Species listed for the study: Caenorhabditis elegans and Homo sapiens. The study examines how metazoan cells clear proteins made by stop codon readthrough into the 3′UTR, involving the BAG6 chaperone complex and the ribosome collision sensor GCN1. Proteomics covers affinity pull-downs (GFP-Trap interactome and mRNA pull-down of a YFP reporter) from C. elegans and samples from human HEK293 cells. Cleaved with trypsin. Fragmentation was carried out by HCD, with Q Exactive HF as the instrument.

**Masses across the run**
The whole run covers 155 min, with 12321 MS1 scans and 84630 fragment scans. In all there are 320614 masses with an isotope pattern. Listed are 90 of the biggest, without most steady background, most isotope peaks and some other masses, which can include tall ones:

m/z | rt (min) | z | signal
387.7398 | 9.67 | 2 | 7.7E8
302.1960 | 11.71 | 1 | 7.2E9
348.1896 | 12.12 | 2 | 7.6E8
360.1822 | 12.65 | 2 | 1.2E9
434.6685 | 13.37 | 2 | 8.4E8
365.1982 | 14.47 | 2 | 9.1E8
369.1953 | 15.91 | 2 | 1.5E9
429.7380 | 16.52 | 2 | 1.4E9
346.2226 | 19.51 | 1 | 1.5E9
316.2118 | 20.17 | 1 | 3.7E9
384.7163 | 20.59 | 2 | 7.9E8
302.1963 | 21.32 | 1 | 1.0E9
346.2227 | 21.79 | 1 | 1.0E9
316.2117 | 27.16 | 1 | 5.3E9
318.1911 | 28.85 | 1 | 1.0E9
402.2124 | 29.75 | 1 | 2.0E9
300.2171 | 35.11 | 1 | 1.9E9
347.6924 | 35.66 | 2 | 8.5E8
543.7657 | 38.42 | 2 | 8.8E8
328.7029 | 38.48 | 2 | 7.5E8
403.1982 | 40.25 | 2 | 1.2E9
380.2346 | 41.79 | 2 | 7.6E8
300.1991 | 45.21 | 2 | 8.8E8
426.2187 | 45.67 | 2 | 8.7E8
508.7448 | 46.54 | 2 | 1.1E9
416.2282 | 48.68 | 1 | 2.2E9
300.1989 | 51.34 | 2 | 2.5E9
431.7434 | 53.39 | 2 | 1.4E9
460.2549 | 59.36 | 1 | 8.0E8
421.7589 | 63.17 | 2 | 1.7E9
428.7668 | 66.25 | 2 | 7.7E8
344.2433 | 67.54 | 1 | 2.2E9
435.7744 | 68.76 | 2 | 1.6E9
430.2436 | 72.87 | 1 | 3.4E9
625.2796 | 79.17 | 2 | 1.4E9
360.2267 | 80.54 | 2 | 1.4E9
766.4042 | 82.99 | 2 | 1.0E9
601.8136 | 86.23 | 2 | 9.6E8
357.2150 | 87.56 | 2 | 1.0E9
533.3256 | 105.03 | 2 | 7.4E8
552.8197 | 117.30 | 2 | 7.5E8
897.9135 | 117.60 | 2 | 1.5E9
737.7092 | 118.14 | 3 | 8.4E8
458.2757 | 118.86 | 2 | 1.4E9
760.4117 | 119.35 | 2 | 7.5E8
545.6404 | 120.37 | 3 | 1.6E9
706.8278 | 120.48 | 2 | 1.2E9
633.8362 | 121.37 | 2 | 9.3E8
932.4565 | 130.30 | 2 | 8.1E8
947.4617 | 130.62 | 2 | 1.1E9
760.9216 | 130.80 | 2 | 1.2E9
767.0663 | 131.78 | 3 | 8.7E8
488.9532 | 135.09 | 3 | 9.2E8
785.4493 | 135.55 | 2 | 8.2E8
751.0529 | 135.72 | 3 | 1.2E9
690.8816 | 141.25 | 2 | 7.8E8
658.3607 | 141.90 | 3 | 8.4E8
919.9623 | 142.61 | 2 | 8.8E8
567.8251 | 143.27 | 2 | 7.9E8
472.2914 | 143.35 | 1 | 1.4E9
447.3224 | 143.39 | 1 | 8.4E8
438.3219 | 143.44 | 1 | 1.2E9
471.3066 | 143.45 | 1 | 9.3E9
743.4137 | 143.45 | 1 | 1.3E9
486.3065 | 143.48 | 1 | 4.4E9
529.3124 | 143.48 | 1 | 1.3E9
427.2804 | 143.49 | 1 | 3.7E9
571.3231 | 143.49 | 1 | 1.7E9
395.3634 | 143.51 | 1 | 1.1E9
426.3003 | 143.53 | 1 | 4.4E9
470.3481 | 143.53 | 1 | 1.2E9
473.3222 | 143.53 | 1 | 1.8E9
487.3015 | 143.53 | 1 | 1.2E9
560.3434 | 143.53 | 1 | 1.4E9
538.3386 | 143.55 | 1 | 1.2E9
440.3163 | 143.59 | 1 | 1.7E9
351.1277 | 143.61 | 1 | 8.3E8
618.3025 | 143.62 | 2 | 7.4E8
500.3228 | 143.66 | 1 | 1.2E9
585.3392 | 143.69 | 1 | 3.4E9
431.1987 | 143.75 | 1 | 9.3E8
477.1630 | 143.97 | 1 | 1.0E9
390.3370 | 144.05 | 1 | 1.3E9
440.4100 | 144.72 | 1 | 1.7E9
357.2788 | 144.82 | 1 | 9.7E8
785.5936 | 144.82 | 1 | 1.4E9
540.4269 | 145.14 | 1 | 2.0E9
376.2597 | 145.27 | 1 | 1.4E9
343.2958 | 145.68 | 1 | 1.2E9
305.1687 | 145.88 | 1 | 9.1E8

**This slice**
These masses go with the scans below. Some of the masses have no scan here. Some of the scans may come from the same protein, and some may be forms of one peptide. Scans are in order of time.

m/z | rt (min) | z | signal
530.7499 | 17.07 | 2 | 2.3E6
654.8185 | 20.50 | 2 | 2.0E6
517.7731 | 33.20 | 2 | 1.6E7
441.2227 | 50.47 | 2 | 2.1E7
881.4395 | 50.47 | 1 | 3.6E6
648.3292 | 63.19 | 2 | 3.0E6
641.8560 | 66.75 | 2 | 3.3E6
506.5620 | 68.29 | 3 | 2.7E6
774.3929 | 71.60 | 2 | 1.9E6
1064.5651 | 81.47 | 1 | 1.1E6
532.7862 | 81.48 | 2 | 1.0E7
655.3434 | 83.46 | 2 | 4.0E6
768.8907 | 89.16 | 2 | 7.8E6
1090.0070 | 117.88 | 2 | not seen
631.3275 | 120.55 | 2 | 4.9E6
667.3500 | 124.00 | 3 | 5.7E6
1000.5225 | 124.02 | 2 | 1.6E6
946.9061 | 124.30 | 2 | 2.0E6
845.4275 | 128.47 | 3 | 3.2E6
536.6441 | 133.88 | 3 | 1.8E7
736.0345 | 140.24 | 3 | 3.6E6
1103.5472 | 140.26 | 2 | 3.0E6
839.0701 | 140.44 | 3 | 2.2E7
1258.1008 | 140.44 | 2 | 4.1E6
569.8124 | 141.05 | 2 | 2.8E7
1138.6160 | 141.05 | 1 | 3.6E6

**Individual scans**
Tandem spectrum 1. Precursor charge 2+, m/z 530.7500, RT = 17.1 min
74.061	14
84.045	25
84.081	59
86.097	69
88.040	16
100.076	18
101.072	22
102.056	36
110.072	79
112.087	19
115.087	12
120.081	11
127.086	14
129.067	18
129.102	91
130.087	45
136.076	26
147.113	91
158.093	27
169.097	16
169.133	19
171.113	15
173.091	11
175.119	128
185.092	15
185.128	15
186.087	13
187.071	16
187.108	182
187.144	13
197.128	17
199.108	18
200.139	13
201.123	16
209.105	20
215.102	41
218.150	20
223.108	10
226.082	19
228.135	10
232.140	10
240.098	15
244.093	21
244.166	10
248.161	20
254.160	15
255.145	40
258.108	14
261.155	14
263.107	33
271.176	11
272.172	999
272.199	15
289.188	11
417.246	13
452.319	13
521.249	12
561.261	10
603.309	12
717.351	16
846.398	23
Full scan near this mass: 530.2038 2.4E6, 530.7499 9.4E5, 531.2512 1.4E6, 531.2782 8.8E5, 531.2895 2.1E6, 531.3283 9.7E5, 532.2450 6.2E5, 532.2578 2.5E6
Candidate: DVENADQAAK (confidence 99%)
Protein: HoloCentric chromosome binding Protein (hcp-1, O76447)
Peak identities: 187.108 a2, 129.102 y1-H2O, 147.113 y1, 84.081 imm K-NH3, 130.087 y1-NH3, 215.102 b2, 102.056 imm E, 84.045 imm E-H2O, 846.398 y8, 101.072 imm Q, 218.150 y2, 201.123 y2-NH3, 717.351 y7, 88.040 a1, 200.139 y2-H2O, 417.246 y4, 603.309 y6, 271.176 y3-H2O, 289.188 y3

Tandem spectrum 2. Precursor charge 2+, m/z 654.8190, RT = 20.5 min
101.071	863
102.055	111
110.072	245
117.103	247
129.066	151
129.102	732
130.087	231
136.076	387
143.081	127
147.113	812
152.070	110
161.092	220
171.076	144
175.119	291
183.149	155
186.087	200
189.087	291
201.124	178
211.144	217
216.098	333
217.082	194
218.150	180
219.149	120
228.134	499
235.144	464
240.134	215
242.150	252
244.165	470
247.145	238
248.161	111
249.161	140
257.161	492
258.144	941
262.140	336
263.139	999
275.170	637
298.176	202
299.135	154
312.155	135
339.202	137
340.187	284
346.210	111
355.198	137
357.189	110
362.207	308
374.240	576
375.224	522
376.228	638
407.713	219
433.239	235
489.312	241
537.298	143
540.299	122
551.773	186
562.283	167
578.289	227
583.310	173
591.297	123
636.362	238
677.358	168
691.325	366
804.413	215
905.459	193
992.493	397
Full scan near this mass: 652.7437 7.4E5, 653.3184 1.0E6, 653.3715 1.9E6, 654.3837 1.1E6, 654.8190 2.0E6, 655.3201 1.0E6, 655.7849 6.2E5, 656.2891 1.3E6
Candidate: TSQSTIEESQAK (confidence 99%)
Protein: HoloCentric chromosome binding Protein (hcp-1, O76447)
Peak identities: 101.071 imm Q, 147.113 y1, 129.102 y1-H2O, 992.493 y9, 691.325 y6, 189.087 b2, 433.239 y4, 130.087 y1-NH3, 161.092 a2, 804.413 y7, 905.459 y8, 551.773 y10-H2O++, 218.150 y2, 201.124 y2-NH3, 562.283 y5, 299.135 b3-H2O, 171.076 b2-H2O, 102.055 imm E, 346.210 y3

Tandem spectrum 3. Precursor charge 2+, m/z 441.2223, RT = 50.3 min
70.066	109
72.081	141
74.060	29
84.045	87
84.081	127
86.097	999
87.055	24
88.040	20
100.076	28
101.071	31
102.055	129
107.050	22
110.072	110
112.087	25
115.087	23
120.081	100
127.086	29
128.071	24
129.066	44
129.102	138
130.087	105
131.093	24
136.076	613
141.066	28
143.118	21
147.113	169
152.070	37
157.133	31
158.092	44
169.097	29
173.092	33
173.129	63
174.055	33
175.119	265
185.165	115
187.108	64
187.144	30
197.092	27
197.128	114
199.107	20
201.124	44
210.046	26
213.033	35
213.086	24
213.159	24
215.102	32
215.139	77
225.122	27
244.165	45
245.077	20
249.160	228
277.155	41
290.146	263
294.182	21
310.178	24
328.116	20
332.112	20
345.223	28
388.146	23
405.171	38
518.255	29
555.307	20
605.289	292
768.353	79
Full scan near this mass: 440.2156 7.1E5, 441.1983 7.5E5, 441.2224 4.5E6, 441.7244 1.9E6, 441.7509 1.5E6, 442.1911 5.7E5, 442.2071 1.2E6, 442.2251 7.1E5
Candidate: LYSIDDR (confidence 99%)
Protein: Apyrase apy-1 (apy-1, Q19202)
Peak identities: 86.097 imm L/I, 136.076 imm Y, 605.289 y5, 175.119 y1, 290.146 y2, 249.160 a2, 768.353 y6, 173.129 internal-SI-CO, 201.124 internal-SI, 158.092 y1-NH3, 277.155 b2, 405.171 y3, 518.255 y4, 112.087 imm R-NH3, 388.146 y3-NH3, 88.040 imm D

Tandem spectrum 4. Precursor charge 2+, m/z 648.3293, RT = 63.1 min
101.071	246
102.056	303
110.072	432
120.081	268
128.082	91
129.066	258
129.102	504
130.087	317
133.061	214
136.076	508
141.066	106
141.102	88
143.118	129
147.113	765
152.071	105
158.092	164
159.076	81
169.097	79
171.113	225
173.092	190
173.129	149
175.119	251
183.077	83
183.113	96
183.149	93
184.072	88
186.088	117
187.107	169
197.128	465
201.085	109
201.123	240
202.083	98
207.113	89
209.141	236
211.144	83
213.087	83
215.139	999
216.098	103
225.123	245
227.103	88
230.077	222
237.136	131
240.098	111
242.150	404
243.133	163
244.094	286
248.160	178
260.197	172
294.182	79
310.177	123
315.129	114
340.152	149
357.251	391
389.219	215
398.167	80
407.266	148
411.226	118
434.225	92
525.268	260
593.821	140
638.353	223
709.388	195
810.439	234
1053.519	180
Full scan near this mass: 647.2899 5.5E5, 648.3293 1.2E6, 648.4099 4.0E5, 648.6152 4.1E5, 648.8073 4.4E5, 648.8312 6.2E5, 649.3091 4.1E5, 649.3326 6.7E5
Candidate: EIDQTAINTYK (confidence 99%)
Protein: VWFA domain-containing protein (kola-1, Q8IFX6)
Peak identities: 215.139 a2, 147.113 y1, 136.076 imm Y, 129.102 y1-H2O, 130.087 y1-NH3, 102.056 a1, 525.268 y4, 101.071 imm Q, 225.123 b2-H2O, 810.439 y7, 638.353 y5, 709.388 y6, 1053.519 y9, 243.133 b2, 340.152 b3-H2O, 310.177 y2, 411.226 y3

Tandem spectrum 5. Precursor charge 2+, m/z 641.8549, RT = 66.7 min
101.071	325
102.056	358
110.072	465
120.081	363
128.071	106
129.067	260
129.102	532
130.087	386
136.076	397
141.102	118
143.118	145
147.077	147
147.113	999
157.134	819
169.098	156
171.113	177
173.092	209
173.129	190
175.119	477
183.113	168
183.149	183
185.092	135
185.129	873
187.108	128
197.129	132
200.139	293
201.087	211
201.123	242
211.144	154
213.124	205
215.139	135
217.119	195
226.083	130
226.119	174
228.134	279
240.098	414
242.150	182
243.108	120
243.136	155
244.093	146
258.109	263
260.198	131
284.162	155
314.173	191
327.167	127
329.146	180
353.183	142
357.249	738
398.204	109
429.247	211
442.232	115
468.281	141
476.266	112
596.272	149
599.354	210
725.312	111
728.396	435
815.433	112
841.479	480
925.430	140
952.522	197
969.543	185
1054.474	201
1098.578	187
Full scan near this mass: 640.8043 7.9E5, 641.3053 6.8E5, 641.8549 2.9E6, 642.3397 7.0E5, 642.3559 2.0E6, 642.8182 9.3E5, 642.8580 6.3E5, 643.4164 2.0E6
Candidate: LAEQLENQPIK (confidence 99%)
Protein: glucuronosyltransferase (ugt-39, H2KZP8)
Peak identities: 147.113 y1, 185.129 b2, 157.134 a2, 357.249 y3, 129.102 y1-H2O, 841.479 y7, 728.396 y6, 130.087 y1-NH3, 102.056 imm E, 101.071 imm Q, 599.354 y5, 952.522 y8-NH3, 314.173 b3, 1098.578 y9, 969.543 y8, 329.146 internal-AEQ, 468.281 y4-NH3, 260.198 y2, 442.232 b4, 476.266 y8-H2O++

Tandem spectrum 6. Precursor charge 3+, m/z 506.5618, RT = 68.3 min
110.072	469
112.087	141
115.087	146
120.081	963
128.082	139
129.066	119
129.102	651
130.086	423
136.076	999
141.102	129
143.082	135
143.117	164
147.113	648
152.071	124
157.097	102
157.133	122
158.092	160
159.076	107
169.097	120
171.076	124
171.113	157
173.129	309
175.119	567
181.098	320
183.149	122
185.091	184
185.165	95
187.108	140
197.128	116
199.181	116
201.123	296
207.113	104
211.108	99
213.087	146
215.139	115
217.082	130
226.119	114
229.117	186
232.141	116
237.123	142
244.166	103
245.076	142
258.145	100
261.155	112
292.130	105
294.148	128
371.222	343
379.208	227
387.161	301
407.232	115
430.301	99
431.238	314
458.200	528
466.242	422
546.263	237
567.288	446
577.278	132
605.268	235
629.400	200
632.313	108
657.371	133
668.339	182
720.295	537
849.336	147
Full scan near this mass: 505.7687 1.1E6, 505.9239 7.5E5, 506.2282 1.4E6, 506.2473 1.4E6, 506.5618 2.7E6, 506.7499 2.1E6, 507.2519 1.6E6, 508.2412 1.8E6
Candidate: RDDAFDETTSFGR picked at isotope +1 (confidence 99%)
Protein: CUB-like domain-containing protein (C29F3.7, O17616)
Peak identities: 120.081 imm F, 175.119 y1, 720.295 b6, 458.200 b4, 567.288 y5, 466.242 y4, 387.161 b3, 605.268 b5, 379.208 y3, 668.339 y6, 158.092 y1-NH3, 849.336 b7, 112.087 imm R-NH3, 232.141 y2, 292.130 internal-SFG

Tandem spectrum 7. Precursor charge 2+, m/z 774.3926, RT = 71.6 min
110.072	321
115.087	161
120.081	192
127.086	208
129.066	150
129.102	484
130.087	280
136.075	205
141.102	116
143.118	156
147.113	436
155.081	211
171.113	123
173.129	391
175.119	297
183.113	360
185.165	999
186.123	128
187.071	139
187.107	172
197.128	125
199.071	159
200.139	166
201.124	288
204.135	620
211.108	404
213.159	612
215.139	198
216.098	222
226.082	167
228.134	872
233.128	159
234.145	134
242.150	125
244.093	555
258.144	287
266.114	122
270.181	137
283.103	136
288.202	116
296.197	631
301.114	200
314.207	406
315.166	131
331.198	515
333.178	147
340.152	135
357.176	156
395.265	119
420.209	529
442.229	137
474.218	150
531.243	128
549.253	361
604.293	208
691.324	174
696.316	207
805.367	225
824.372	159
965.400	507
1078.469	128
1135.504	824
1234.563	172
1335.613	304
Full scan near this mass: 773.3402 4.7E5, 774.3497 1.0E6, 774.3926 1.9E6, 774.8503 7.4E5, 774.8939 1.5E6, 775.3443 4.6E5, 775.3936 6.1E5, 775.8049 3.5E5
Candidate: VITVGIC[+57.0215]NSGSEPSK (confidence 99%)
Protein: VWFA domain-containing protein (kola-1, Q8IFX6)
Peak identities: 185.165 a2, 1135.504 y11, 296.197 b3-H2O, 213.159 b2, 331.198 y3, 965.400 y9, 129.102 y1-H2O, 147.113 y1, 314.207 b3, 1335.613 y13, 258.144 internal-TVG, 130.087 y1-NH3, 805.367 y8, 604.293 y6, 691.324 y7, 1234.563 y12, 442.229 y4-H2O, 270.181 internal-VGI, 234.145 y2, 395.265 b4-H2O

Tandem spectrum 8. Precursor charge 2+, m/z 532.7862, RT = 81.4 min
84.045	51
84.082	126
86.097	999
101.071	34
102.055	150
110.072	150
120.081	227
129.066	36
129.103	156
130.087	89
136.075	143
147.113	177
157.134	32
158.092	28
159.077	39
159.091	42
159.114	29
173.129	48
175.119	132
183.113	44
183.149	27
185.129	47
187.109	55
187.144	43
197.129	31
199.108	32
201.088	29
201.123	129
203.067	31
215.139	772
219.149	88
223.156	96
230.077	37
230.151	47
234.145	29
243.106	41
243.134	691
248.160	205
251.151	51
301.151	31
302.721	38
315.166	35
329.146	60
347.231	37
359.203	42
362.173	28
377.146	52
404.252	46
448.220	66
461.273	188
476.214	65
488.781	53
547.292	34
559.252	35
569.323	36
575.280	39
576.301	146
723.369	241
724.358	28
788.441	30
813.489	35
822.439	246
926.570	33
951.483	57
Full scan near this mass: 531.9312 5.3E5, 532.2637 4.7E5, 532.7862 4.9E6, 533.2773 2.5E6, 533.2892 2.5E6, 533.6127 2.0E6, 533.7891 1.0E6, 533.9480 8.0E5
Candidate: LEVFDGGVTK (confidence 99%)
Protein: CUB-like domain-containing protein (C29F3.7, O17616)
Peak identities: 86.097 imm L/I, 215.139 a2, 243.134 b2, 822.439 y8, 723.369 y7, 120.081 imm F, 248.160 y2, 461.273 y5, 147.113 y1, 129.103 y1-H2O, 102.055 imm E, 576.301 y6, 201.123 internal-VT, 84.082 imm K-NH3, 130.087 y1-NH3, 329.146 internal-DGGV, 951.483 y9, 377.146 internal-FDGG, 84.045 imm E-H2O, 173.129 internal-VT-CO, 230.151 y2-H2O, 404.252 y4, 183.113 internal-VT-H2O, 230.077 internal-DGG, 347.231 y3, 315.166 internal-GGVT, 362.173 internal-VFD

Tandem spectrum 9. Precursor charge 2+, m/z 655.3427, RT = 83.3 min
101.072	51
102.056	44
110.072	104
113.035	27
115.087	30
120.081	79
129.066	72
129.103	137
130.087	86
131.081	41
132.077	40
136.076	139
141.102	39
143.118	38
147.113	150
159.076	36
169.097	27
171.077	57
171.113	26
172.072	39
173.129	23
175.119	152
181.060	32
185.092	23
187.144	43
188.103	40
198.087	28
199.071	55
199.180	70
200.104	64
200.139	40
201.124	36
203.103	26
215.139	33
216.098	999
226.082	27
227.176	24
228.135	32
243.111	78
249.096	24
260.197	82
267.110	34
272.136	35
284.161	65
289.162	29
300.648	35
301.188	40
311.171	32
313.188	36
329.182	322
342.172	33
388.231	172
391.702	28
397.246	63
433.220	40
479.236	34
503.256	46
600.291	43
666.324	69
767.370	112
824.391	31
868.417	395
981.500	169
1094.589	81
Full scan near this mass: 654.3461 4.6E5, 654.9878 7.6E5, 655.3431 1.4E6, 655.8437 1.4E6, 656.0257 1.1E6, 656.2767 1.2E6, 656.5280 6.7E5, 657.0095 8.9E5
Candidate: TNLITTYDVNR (confidence 99%)
Protein: CUB-like domain-containing protein (C29F3.7, O17616)
Peak identities: 216.098 b2, 868.417 y7, 329.182 b3, 388.231 y3, 981.500 y8, 175.119 y1, 136.076 imm Y, 767.370 y6, 1094.589 y9, 199.180 internal-LI-CO, 666.324 y5, 199.071 b2-NH3, 503.256 y4, 187.144 internal-IT-CO, 301.188 a3, 200.139 internal-NL-CO, 188.103 a2, 272.136 y2-NH3, 215.139 internal-IT, 228.135 internal-NL, 311.171 b3-H2O, 289.162 y2, 198.087 b2-H2O, 203.103 internal-TT, 227.176 internal-LI, 185.092 internal-TT-H2O

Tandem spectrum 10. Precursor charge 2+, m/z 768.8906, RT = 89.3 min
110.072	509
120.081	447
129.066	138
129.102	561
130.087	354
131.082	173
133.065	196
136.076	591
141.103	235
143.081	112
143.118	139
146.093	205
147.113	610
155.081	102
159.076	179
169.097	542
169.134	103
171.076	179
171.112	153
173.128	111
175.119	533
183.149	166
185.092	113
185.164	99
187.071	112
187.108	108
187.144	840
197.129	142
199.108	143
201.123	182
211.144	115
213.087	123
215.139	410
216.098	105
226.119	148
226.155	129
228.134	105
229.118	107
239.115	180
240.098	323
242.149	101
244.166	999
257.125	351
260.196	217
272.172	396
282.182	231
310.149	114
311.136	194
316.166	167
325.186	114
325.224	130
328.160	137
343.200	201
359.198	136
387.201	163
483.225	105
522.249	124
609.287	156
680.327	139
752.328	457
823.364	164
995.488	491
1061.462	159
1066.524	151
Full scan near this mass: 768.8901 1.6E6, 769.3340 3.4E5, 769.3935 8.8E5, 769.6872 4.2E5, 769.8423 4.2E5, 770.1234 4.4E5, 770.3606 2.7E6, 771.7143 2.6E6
Candidate: TIQQAPAFASYDPK (confidence 99%)
Protein: VWFA domain-containing protein (kola-1, Q8IFX6)
Peak identities: 244.166 y2, 187.144 a2, 147.113 y1, 136.076 imm Y, 129.102 y1-H2O, 995.488 y9, 120.081 imm F, 215.139 b2, 130.087 y1-NH3, 343.200 b3, 316.166 internal-PAF, 387.201 internal-APAF, 609.287 y5, 1066.524 y10, 197.129 b2-H2O, 680.327 y6, 328.160 internal-QQA, 359.198 y3, 226.155 y2-H2O, 522.249 y4, 325.186 b3-H2O

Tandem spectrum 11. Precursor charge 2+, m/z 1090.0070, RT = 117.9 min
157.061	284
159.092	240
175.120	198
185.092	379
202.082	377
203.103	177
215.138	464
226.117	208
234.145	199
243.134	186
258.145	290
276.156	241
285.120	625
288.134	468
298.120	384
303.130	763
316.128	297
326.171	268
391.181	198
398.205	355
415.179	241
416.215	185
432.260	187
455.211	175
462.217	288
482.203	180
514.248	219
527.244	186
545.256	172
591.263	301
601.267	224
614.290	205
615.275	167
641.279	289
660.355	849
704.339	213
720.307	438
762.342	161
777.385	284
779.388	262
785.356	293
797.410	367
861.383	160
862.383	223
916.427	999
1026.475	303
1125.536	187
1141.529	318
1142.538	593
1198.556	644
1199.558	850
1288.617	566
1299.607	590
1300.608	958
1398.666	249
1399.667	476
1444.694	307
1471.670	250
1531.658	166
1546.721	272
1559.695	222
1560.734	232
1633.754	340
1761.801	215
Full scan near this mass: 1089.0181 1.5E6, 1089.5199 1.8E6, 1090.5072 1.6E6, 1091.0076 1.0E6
Candidate: EWTTTDGVYVNDHPMWVK picked at isotope +1 (confidence 99%)
Protein: Apyrase apy-1 (apy-1, Q19202)
Peak identities: 660.355 y5, 1288.617 y10, 288.134 a2, 298.120 b2-H2O, 797.410 y6, 1444.694 y12, 1026.475 y8, 316.128 b2, 415.179 internal-PMW, 159.092 imm W, 601.267 b5-H2O, 1559.695 y13, 514.248 internal-PMWV, 1761.801 y15, 1125.536 y9, 432.260 y3

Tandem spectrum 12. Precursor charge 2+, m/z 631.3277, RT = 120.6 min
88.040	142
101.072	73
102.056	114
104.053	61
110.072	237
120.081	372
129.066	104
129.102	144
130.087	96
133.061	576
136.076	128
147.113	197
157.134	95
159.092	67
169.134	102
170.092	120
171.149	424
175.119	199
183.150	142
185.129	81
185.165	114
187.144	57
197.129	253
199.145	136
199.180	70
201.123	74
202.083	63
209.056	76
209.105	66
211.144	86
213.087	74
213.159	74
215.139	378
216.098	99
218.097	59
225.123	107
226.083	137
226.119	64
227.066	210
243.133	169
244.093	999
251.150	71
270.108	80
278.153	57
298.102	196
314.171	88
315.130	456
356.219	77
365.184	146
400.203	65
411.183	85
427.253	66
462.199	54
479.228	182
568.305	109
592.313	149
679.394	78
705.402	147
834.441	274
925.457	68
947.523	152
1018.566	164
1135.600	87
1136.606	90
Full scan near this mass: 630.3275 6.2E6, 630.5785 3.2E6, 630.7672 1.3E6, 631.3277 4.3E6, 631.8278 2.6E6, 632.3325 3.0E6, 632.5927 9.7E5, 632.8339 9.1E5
Candidate: DQAIELLNSMK (confidence 99%)
Protein: VWFA domain-containing protein (kola-1, Q8IFX6)
Peak identities: 244.093 b2, 315.130 b3, 215.139 internal-IE-CO, 834.441 y7, 227.066 b2-NH3, 147.113 y1, 298.102 b3-NH3, 479.228 y4, 243.133 internal-IE, 1018.566 y9, 947.523 y8, 592.313 y5, 705.402 y6, 365.184 y3, 129.102 y1-H2O, 88.040 a1, 226.083 b2-H2O, 102.056 imm E, 225.123 internal-IE-H2O, 216.098 a2, 130.087 y1-NH3, 157.134 internal-AI-CO, 314.171 internal-AIE, 411.183 b4-NH3, 185.129 internal-AI, 356.219 internal-IEL, 101.072 imm Q, 427.253 internal-AIEL, 202.083 internal-NS, 104.053 imm M, 278.153 y2, 462.199 y4-NH3

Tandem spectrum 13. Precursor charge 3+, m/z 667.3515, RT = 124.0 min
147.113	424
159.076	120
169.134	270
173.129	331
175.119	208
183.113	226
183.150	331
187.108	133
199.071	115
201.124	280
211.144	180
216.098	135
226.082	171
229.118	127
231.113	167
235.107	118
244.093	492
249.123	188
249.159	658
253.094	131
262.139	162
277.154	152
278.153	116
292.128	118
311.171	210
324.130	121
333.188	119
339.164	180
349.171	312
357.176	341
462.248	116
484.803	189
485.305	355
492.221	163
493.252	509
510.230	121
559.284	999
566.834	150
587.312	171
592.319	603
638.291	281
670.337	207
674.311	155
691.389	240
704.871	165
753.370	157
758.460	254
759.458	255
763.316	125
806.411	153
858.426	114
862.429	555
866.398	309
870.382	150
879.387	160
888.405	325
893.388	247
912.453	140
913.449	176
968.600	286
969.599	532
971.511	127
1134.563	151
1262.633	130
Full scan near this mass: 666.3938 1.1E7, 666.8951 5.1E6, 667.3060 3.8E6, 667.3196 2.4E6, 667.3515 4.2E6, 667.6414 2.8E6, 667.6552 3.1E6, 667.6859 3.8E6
Candidate: LYSIDDRTGLIYQISDK (confidence 99%)
Protein: Apyrase apy-1 (apy-1, Q19202)
Peak identities: 559.284 b10-NH3++, 249.159 a2, 147.113 y1, 349.171 y3, 704.871 y12++, 262.139 y2, 753.370 y6, 277.154 b2, 1134.563 b10, 462.248 y4
Looks chimeric with: ENIIYDETNTDVVGNFR, 3+, precursor 666.99. Ions: 175.119 y1, 244.093 b2, 357.176 b3, 493.252 y4, 592.319 y5, 691.389 y6, 806.411 y7

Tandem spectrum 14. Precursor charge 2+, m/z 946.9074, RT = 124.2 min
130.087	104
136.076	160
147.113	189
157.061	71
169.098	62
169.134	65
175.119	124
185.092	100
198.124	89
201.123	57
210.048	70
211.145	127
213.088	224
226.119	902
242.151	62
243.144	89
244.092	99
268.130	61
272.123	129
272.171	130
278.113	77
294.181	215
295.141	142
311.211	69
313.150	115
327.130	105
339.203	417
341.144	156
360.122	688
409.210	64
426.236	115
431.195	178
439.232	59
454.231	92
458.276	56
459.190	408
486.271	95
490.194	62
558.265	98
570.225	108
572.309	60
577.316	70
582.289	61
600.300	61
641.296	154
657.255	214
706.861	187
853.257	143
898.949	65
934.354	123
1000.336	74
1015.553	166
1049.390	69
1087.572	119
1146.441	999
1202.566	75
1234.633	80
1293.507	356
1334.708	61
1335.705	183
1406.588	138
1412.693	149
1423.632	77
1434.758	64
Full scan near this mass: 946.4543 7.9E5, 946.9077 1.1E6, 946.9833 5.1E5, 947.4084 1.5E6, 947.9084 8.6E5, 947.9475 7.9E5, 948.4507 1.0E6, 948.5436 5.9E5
Candidate: unknown

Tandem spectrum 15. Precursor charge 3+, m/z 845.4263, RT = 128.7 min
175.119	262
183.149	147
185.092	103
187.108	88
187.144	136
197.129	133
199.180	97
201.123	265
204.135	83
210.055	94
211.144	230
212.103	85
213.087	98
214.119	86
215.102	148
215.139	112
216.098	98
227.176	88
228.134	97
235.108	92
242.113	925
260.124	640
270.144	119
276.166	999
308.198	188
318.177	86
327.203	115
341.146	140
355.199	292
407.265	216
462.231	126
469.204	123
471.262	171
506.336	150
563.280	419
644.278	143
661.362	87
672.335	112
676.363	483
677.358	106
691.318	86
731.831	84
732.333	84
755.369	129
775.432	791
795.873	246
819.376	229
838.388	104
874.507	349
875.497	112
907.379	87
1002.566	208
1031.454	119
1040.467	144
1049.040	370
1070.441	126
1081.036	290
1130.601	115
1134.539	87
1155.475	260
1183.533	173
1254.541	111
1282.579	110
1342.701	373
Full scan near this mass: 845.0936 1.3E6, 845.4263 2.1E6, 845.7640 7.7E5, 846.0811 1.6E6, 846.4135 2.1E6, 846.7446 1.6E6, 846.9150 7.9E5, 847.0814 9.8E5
Candidate: SATLPPLYSNM[+15.9949]PDQQVVITADTR picked at isotope +1 (confidence 80%); else SATLP[+15.9949]PLYSNMPDQQVVITADTR picked at isotope +1 (confidence 10%); else SATLPP[+15.9949]LYSNMPDQQVVITADTR picked at isotope +1 (confidence 10%)
Protein: CUB-like domain-containing protein (C29F3.7, O17616)
Peak identities (first sequence): 276.166 y2, 242.113 b3-H2O, 775.432 y7, 260.124 b3, 676.363 y6, 563.280 y5, 1342.701 y12, 1049.040 y19-CH4SO++, 874.507 y8, 355.199 b4-H2O, 1081.036 y19++, 175.119 y1, 211.144 internal-LP, 1002.566 y9, 308.198 internal-LPP, 471.262 internal-PPLY, 183.149 internal-LP-CO, 341.146 internal-PDQ, 187.144 internal-TL-CO, 197.129 internal-TL-H2O, 462.231 y4, 469.204 internal-PDQQ, 327.203 internal-QVV, 215.139 internal-TL, 672.335 internal-PPLYSN, 185.092 internal-PD-CO, 213.087 internal-PD, 228.134 internal-QV

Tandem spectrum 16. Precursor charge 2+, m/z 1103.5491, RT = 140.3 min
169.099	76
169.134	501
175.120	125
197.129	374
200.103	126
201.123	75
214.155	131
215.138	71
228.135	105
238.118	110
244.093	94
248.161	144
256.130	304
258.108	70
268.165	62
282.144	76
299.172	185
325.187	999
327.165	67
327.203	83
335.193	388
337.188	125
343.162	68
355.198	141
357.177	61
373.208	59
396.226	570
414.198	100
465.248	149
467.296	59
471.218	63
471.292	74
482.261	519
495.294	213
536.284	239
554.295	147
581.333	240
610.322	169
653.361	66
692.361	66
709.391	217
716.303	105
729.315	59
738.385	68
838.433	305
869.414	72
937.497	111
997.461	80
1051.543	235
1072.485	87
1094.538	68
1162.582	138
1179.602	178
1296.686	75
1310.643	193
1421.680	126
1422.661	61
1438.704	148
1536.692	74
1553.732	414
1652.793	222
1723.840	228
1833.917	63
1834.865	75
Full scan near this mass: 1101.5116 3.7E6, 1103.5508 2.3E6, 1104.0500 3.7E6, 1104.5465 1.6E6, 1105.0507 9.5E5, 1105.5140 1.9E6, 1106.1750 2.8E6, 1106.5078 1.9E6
Candidate: SAPVQAVDQMQNVEQVFSTK (confidence 99%)
Protein: CUB-like domain-containing protein (C29F3.7, O17616)
Peak identities: 325.187 internal-PVQ, 396.226 internal-APVQ, 482.261 y4, 169.134 internal-PV-CO, 1553.732 y13, 335.193 y3, 197.129 internal-PV, 838.433 y7, 256.130 b3, 581.333 y5, 536.284 b6-H2O, 1051.543 y9, 1723.840 y15, 1652.793 y14, 709.391 y6, 495.294 internal-PVQAV, 1310.643 y11, 299.172 internal-VQA, 1179.602 y10, 610.322 internal-PVQAVD, 465.248 b5-H2O, 1438.704 y12, 554.295 b6, 248.161 y2, 355.198 b4, 1162.582 y10-NH3, 200.103 internal-QA, 1421.680 y12-NH3, 337.188 b4-H2O, 937.497 y8, 238.118 b3-H2O, 228.135 a3, 414.198 internal-QAVD, 244.093 internal-DQ, 327.203 a4, 169.099 internal-AP, 1834.865 y16-NH3, 1536.692 y13-NH3, 258.108 internal-EQ, 1094.538 p-H2O++, 343.162 internal-VDQ, 692.361 y6-NH3, 653.361 b7, 471.218 internal-QNVE, 268.165 internal-APV, 357.177 internal-VEQ

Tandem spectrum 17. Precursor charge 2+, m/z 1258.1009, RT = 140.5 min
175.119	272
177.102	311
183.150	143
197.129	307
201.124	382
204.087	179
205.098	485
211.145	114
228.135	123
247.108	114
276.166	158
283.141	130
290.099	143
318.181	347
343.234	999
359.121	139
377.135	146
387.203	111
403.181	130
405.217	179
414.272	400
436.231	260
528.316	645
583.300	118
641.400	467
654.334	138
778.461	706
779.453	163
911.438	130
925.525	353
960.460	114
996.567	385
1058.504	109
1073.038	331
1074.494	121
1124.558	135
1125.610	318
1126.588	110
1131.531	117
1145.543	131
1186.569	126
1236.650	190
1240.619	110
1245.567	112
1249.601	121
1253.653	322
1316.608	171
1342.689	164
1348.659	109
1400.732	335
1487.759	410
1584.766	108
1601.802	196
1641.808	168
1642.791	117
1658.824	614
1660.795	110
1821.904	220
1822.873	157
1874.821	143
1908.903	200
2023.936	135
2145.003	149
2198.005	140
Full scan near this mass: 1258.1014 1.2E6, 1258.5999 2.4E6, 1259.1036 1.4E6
Candidate: GFISSDSYGNSFQEAFHINAPVK (confidence 99%)
Protein: CUB-like domain-containing protein (C29F3.7, O17616)
Peak identities: 343.234 y3, 778.461 y7, 528.316 y5, 1658.824 y15, 205.098 b2, 641.400 y6, 1487.759 y13, 414.272 y4, 996.567 y9, 201.124 internal-IS, 925.525 y8, 318.181 b3, 1400.732 y12, 1253.653 y11, 1125.610 y10, 177.102 a2, 197.129 internal-PV, 436.231 internal-HINA, 1821.904 y16, 1908.903 y17, 1601.802 y14, 1236.650 y11-NH3, 405.217 b4, 1641.808 y15-NH3, 1874.821 b17, 290.099 internal-SSD, 2198.005 y20, 2023.936 y18, 403.181 internal-ISSD, 911.438 y16++, 283.141 internal-NAP, 228.135 internal-IN, 1249.601 p-NH3++, 387.203 b4-H2O, 1584.766 y14-NH3

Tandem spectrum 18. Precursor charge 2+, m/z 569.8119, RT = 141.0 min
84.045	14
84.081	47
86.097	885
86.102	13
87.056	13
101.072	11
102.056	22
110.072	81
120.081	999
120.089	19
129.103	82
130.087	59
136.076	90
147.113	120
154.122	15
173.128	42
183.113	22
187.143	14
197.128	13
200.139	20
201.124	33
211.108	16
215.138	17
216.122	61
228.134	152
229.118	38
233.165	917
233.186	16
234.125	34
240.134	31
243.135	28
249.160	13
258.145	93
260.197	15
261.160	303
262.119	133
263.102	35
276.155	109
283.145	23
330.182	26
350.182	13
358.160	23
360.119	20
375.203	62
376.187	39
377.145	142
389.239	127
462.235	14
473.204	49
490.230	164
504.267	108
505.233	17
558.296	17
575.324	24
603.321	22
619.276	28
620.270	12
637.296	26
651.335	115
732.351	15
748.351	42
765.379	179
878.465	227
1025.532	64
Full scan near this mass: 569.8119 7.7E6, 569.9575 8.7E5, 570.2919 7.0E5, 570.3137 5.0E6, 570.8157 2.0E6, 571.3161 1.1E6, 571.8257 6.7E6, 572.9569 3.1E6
Candidate: LFLNFDIEK (confidence 99%)
Protein: CUB-like domain-containing protein (C29F3.7, O17616)
Peak identities: 120.081 imm F, 233.165 a2, 86.097 imm L/I, 261.160 b2, 878.465 y7, 765.379 y6, 490.230 internal-LNFD, 228.134 internal-LN, 377.145 internal-NFD, 262.119 internal-NF, 389.239 y3, 147.113 y1, 651.335 y5, 276.155 y2, 504.267 y4, 258.145 y2-H2O, 129.103 y1-H2O, 1025.532 y8, 375.203 internal-FLN, 130.087 y1-NH3, 84.081 imm K-NH3, 748.351 y6-NH3, 376.187 internal-FDI, 229.118 internal-DI, 263.102 internal-FD, 234.125 internal-NF-CO, 201.124 internal-DI-CO, 243.135 internal-IE, 358.160 internal-DIE, 102.056 imm E, 200.139 internal-LN-CO, 215.138 internal-IE-CO, 505.233 internal-FDIE, 84.045 imm E-H2O, 87.056 imm N

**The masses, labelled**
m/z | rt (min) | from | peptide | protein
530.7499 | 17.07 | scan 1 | DVENADQAAK | hcp-1
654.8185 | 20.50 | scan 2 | TSQSTIEESQAK | hcp-1
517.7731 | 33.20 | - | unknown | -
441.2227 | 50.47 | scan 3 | LYSIDDR | apy-1
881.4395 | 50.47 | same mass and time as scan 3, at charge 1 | LYSIDDR | apy-1
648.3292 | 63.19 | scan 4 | EIDQTAINTYK | kola-1
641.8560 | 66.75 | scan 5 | LAEQLENQPIK | ugt-39
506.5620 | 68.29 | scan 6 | RDDAFDETTSFGR picked at isotope +1 | C29F3.7
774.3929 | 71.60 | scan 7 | VITVGIC[+57.0215]NSGSEPSK | kola-1
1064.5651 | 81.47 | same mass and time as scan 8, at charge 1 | LEVFDGGVTK | C29F3.7
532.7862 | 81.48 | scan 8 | LEVFDGGVTK | C29F3.7
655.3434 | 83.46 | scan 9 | TNLITTYDVNR | C29F3.7
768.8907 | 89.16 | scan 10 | TIQQAPAFASYDPK | kola-1
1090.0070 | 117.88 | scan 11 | EWTTTDGVYVNDHPMWVK picked at isotope +1 | apy-1
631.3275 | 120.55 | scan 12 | DQAIELLNSMK | kola-1
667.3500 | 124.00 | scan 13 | LYSIDDRTGLIYQISDK | apy-1
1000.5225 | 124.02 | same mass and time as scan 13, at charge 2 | LYSIDDRTGLIYQISDK | apy-1
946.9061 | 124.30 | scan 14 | unknown | -
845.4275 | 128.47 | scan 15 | SATLPPLYSNM[+15.9949]PDQQVVITADTR picked at isotope +1 (site uncertain) | C29F3.7
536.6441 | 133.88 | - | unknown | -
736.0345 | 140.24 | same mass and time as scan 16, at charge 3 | SAPVQAVDQMQNVEQVFSTK | C29F3.7
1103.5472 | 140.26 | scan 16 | SAPVQAVDQMQNVEQVFSTK | C29F3.7
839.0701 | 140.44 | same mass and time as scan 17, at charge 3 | GFISSDSYGNSFQEAFHINAPVK | C29F3.7
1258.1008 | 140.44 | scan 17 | GFISSDSYGNSFQEAFHINAPVK | C29F3.7
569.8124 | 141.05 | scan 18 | LFLNFDIEK | C29F3.7
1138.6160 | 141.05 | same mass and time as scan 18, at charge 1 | LFLNFDIEK | C29F3.7

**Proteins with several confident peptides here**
- Scans 1 and 2: 2 peptides of HoloCentric chromosome binding Protein (hcp-1, O76447). These scans cover residues 1122-1131 and 1148-1159 of its 1475 residues.
- Scans 3, 11 and 13: 3 peptides of Apyrase apy-1 (apy-1, Q19202). These scans cover residues 128-144 and 183-200 of its 355 residues.
- Scans 4, 7, 10 and 12: 4 peptides of VWFA domain-containing protein (kola-1, Q8IFX6). These scans cover residues 43-57, 111-121, 127-140 and 2428-2438 of its 2596 residues.
- Scans 6, 8, 9, 15, 16, 17 and 18: 7 peptides of CUB-like domain-containing protein (C29F3.7, O17616). These scans cover residues 89-108, 154-176, 307-327, 357-369, 371-393 and 463-471 of its 491 residues.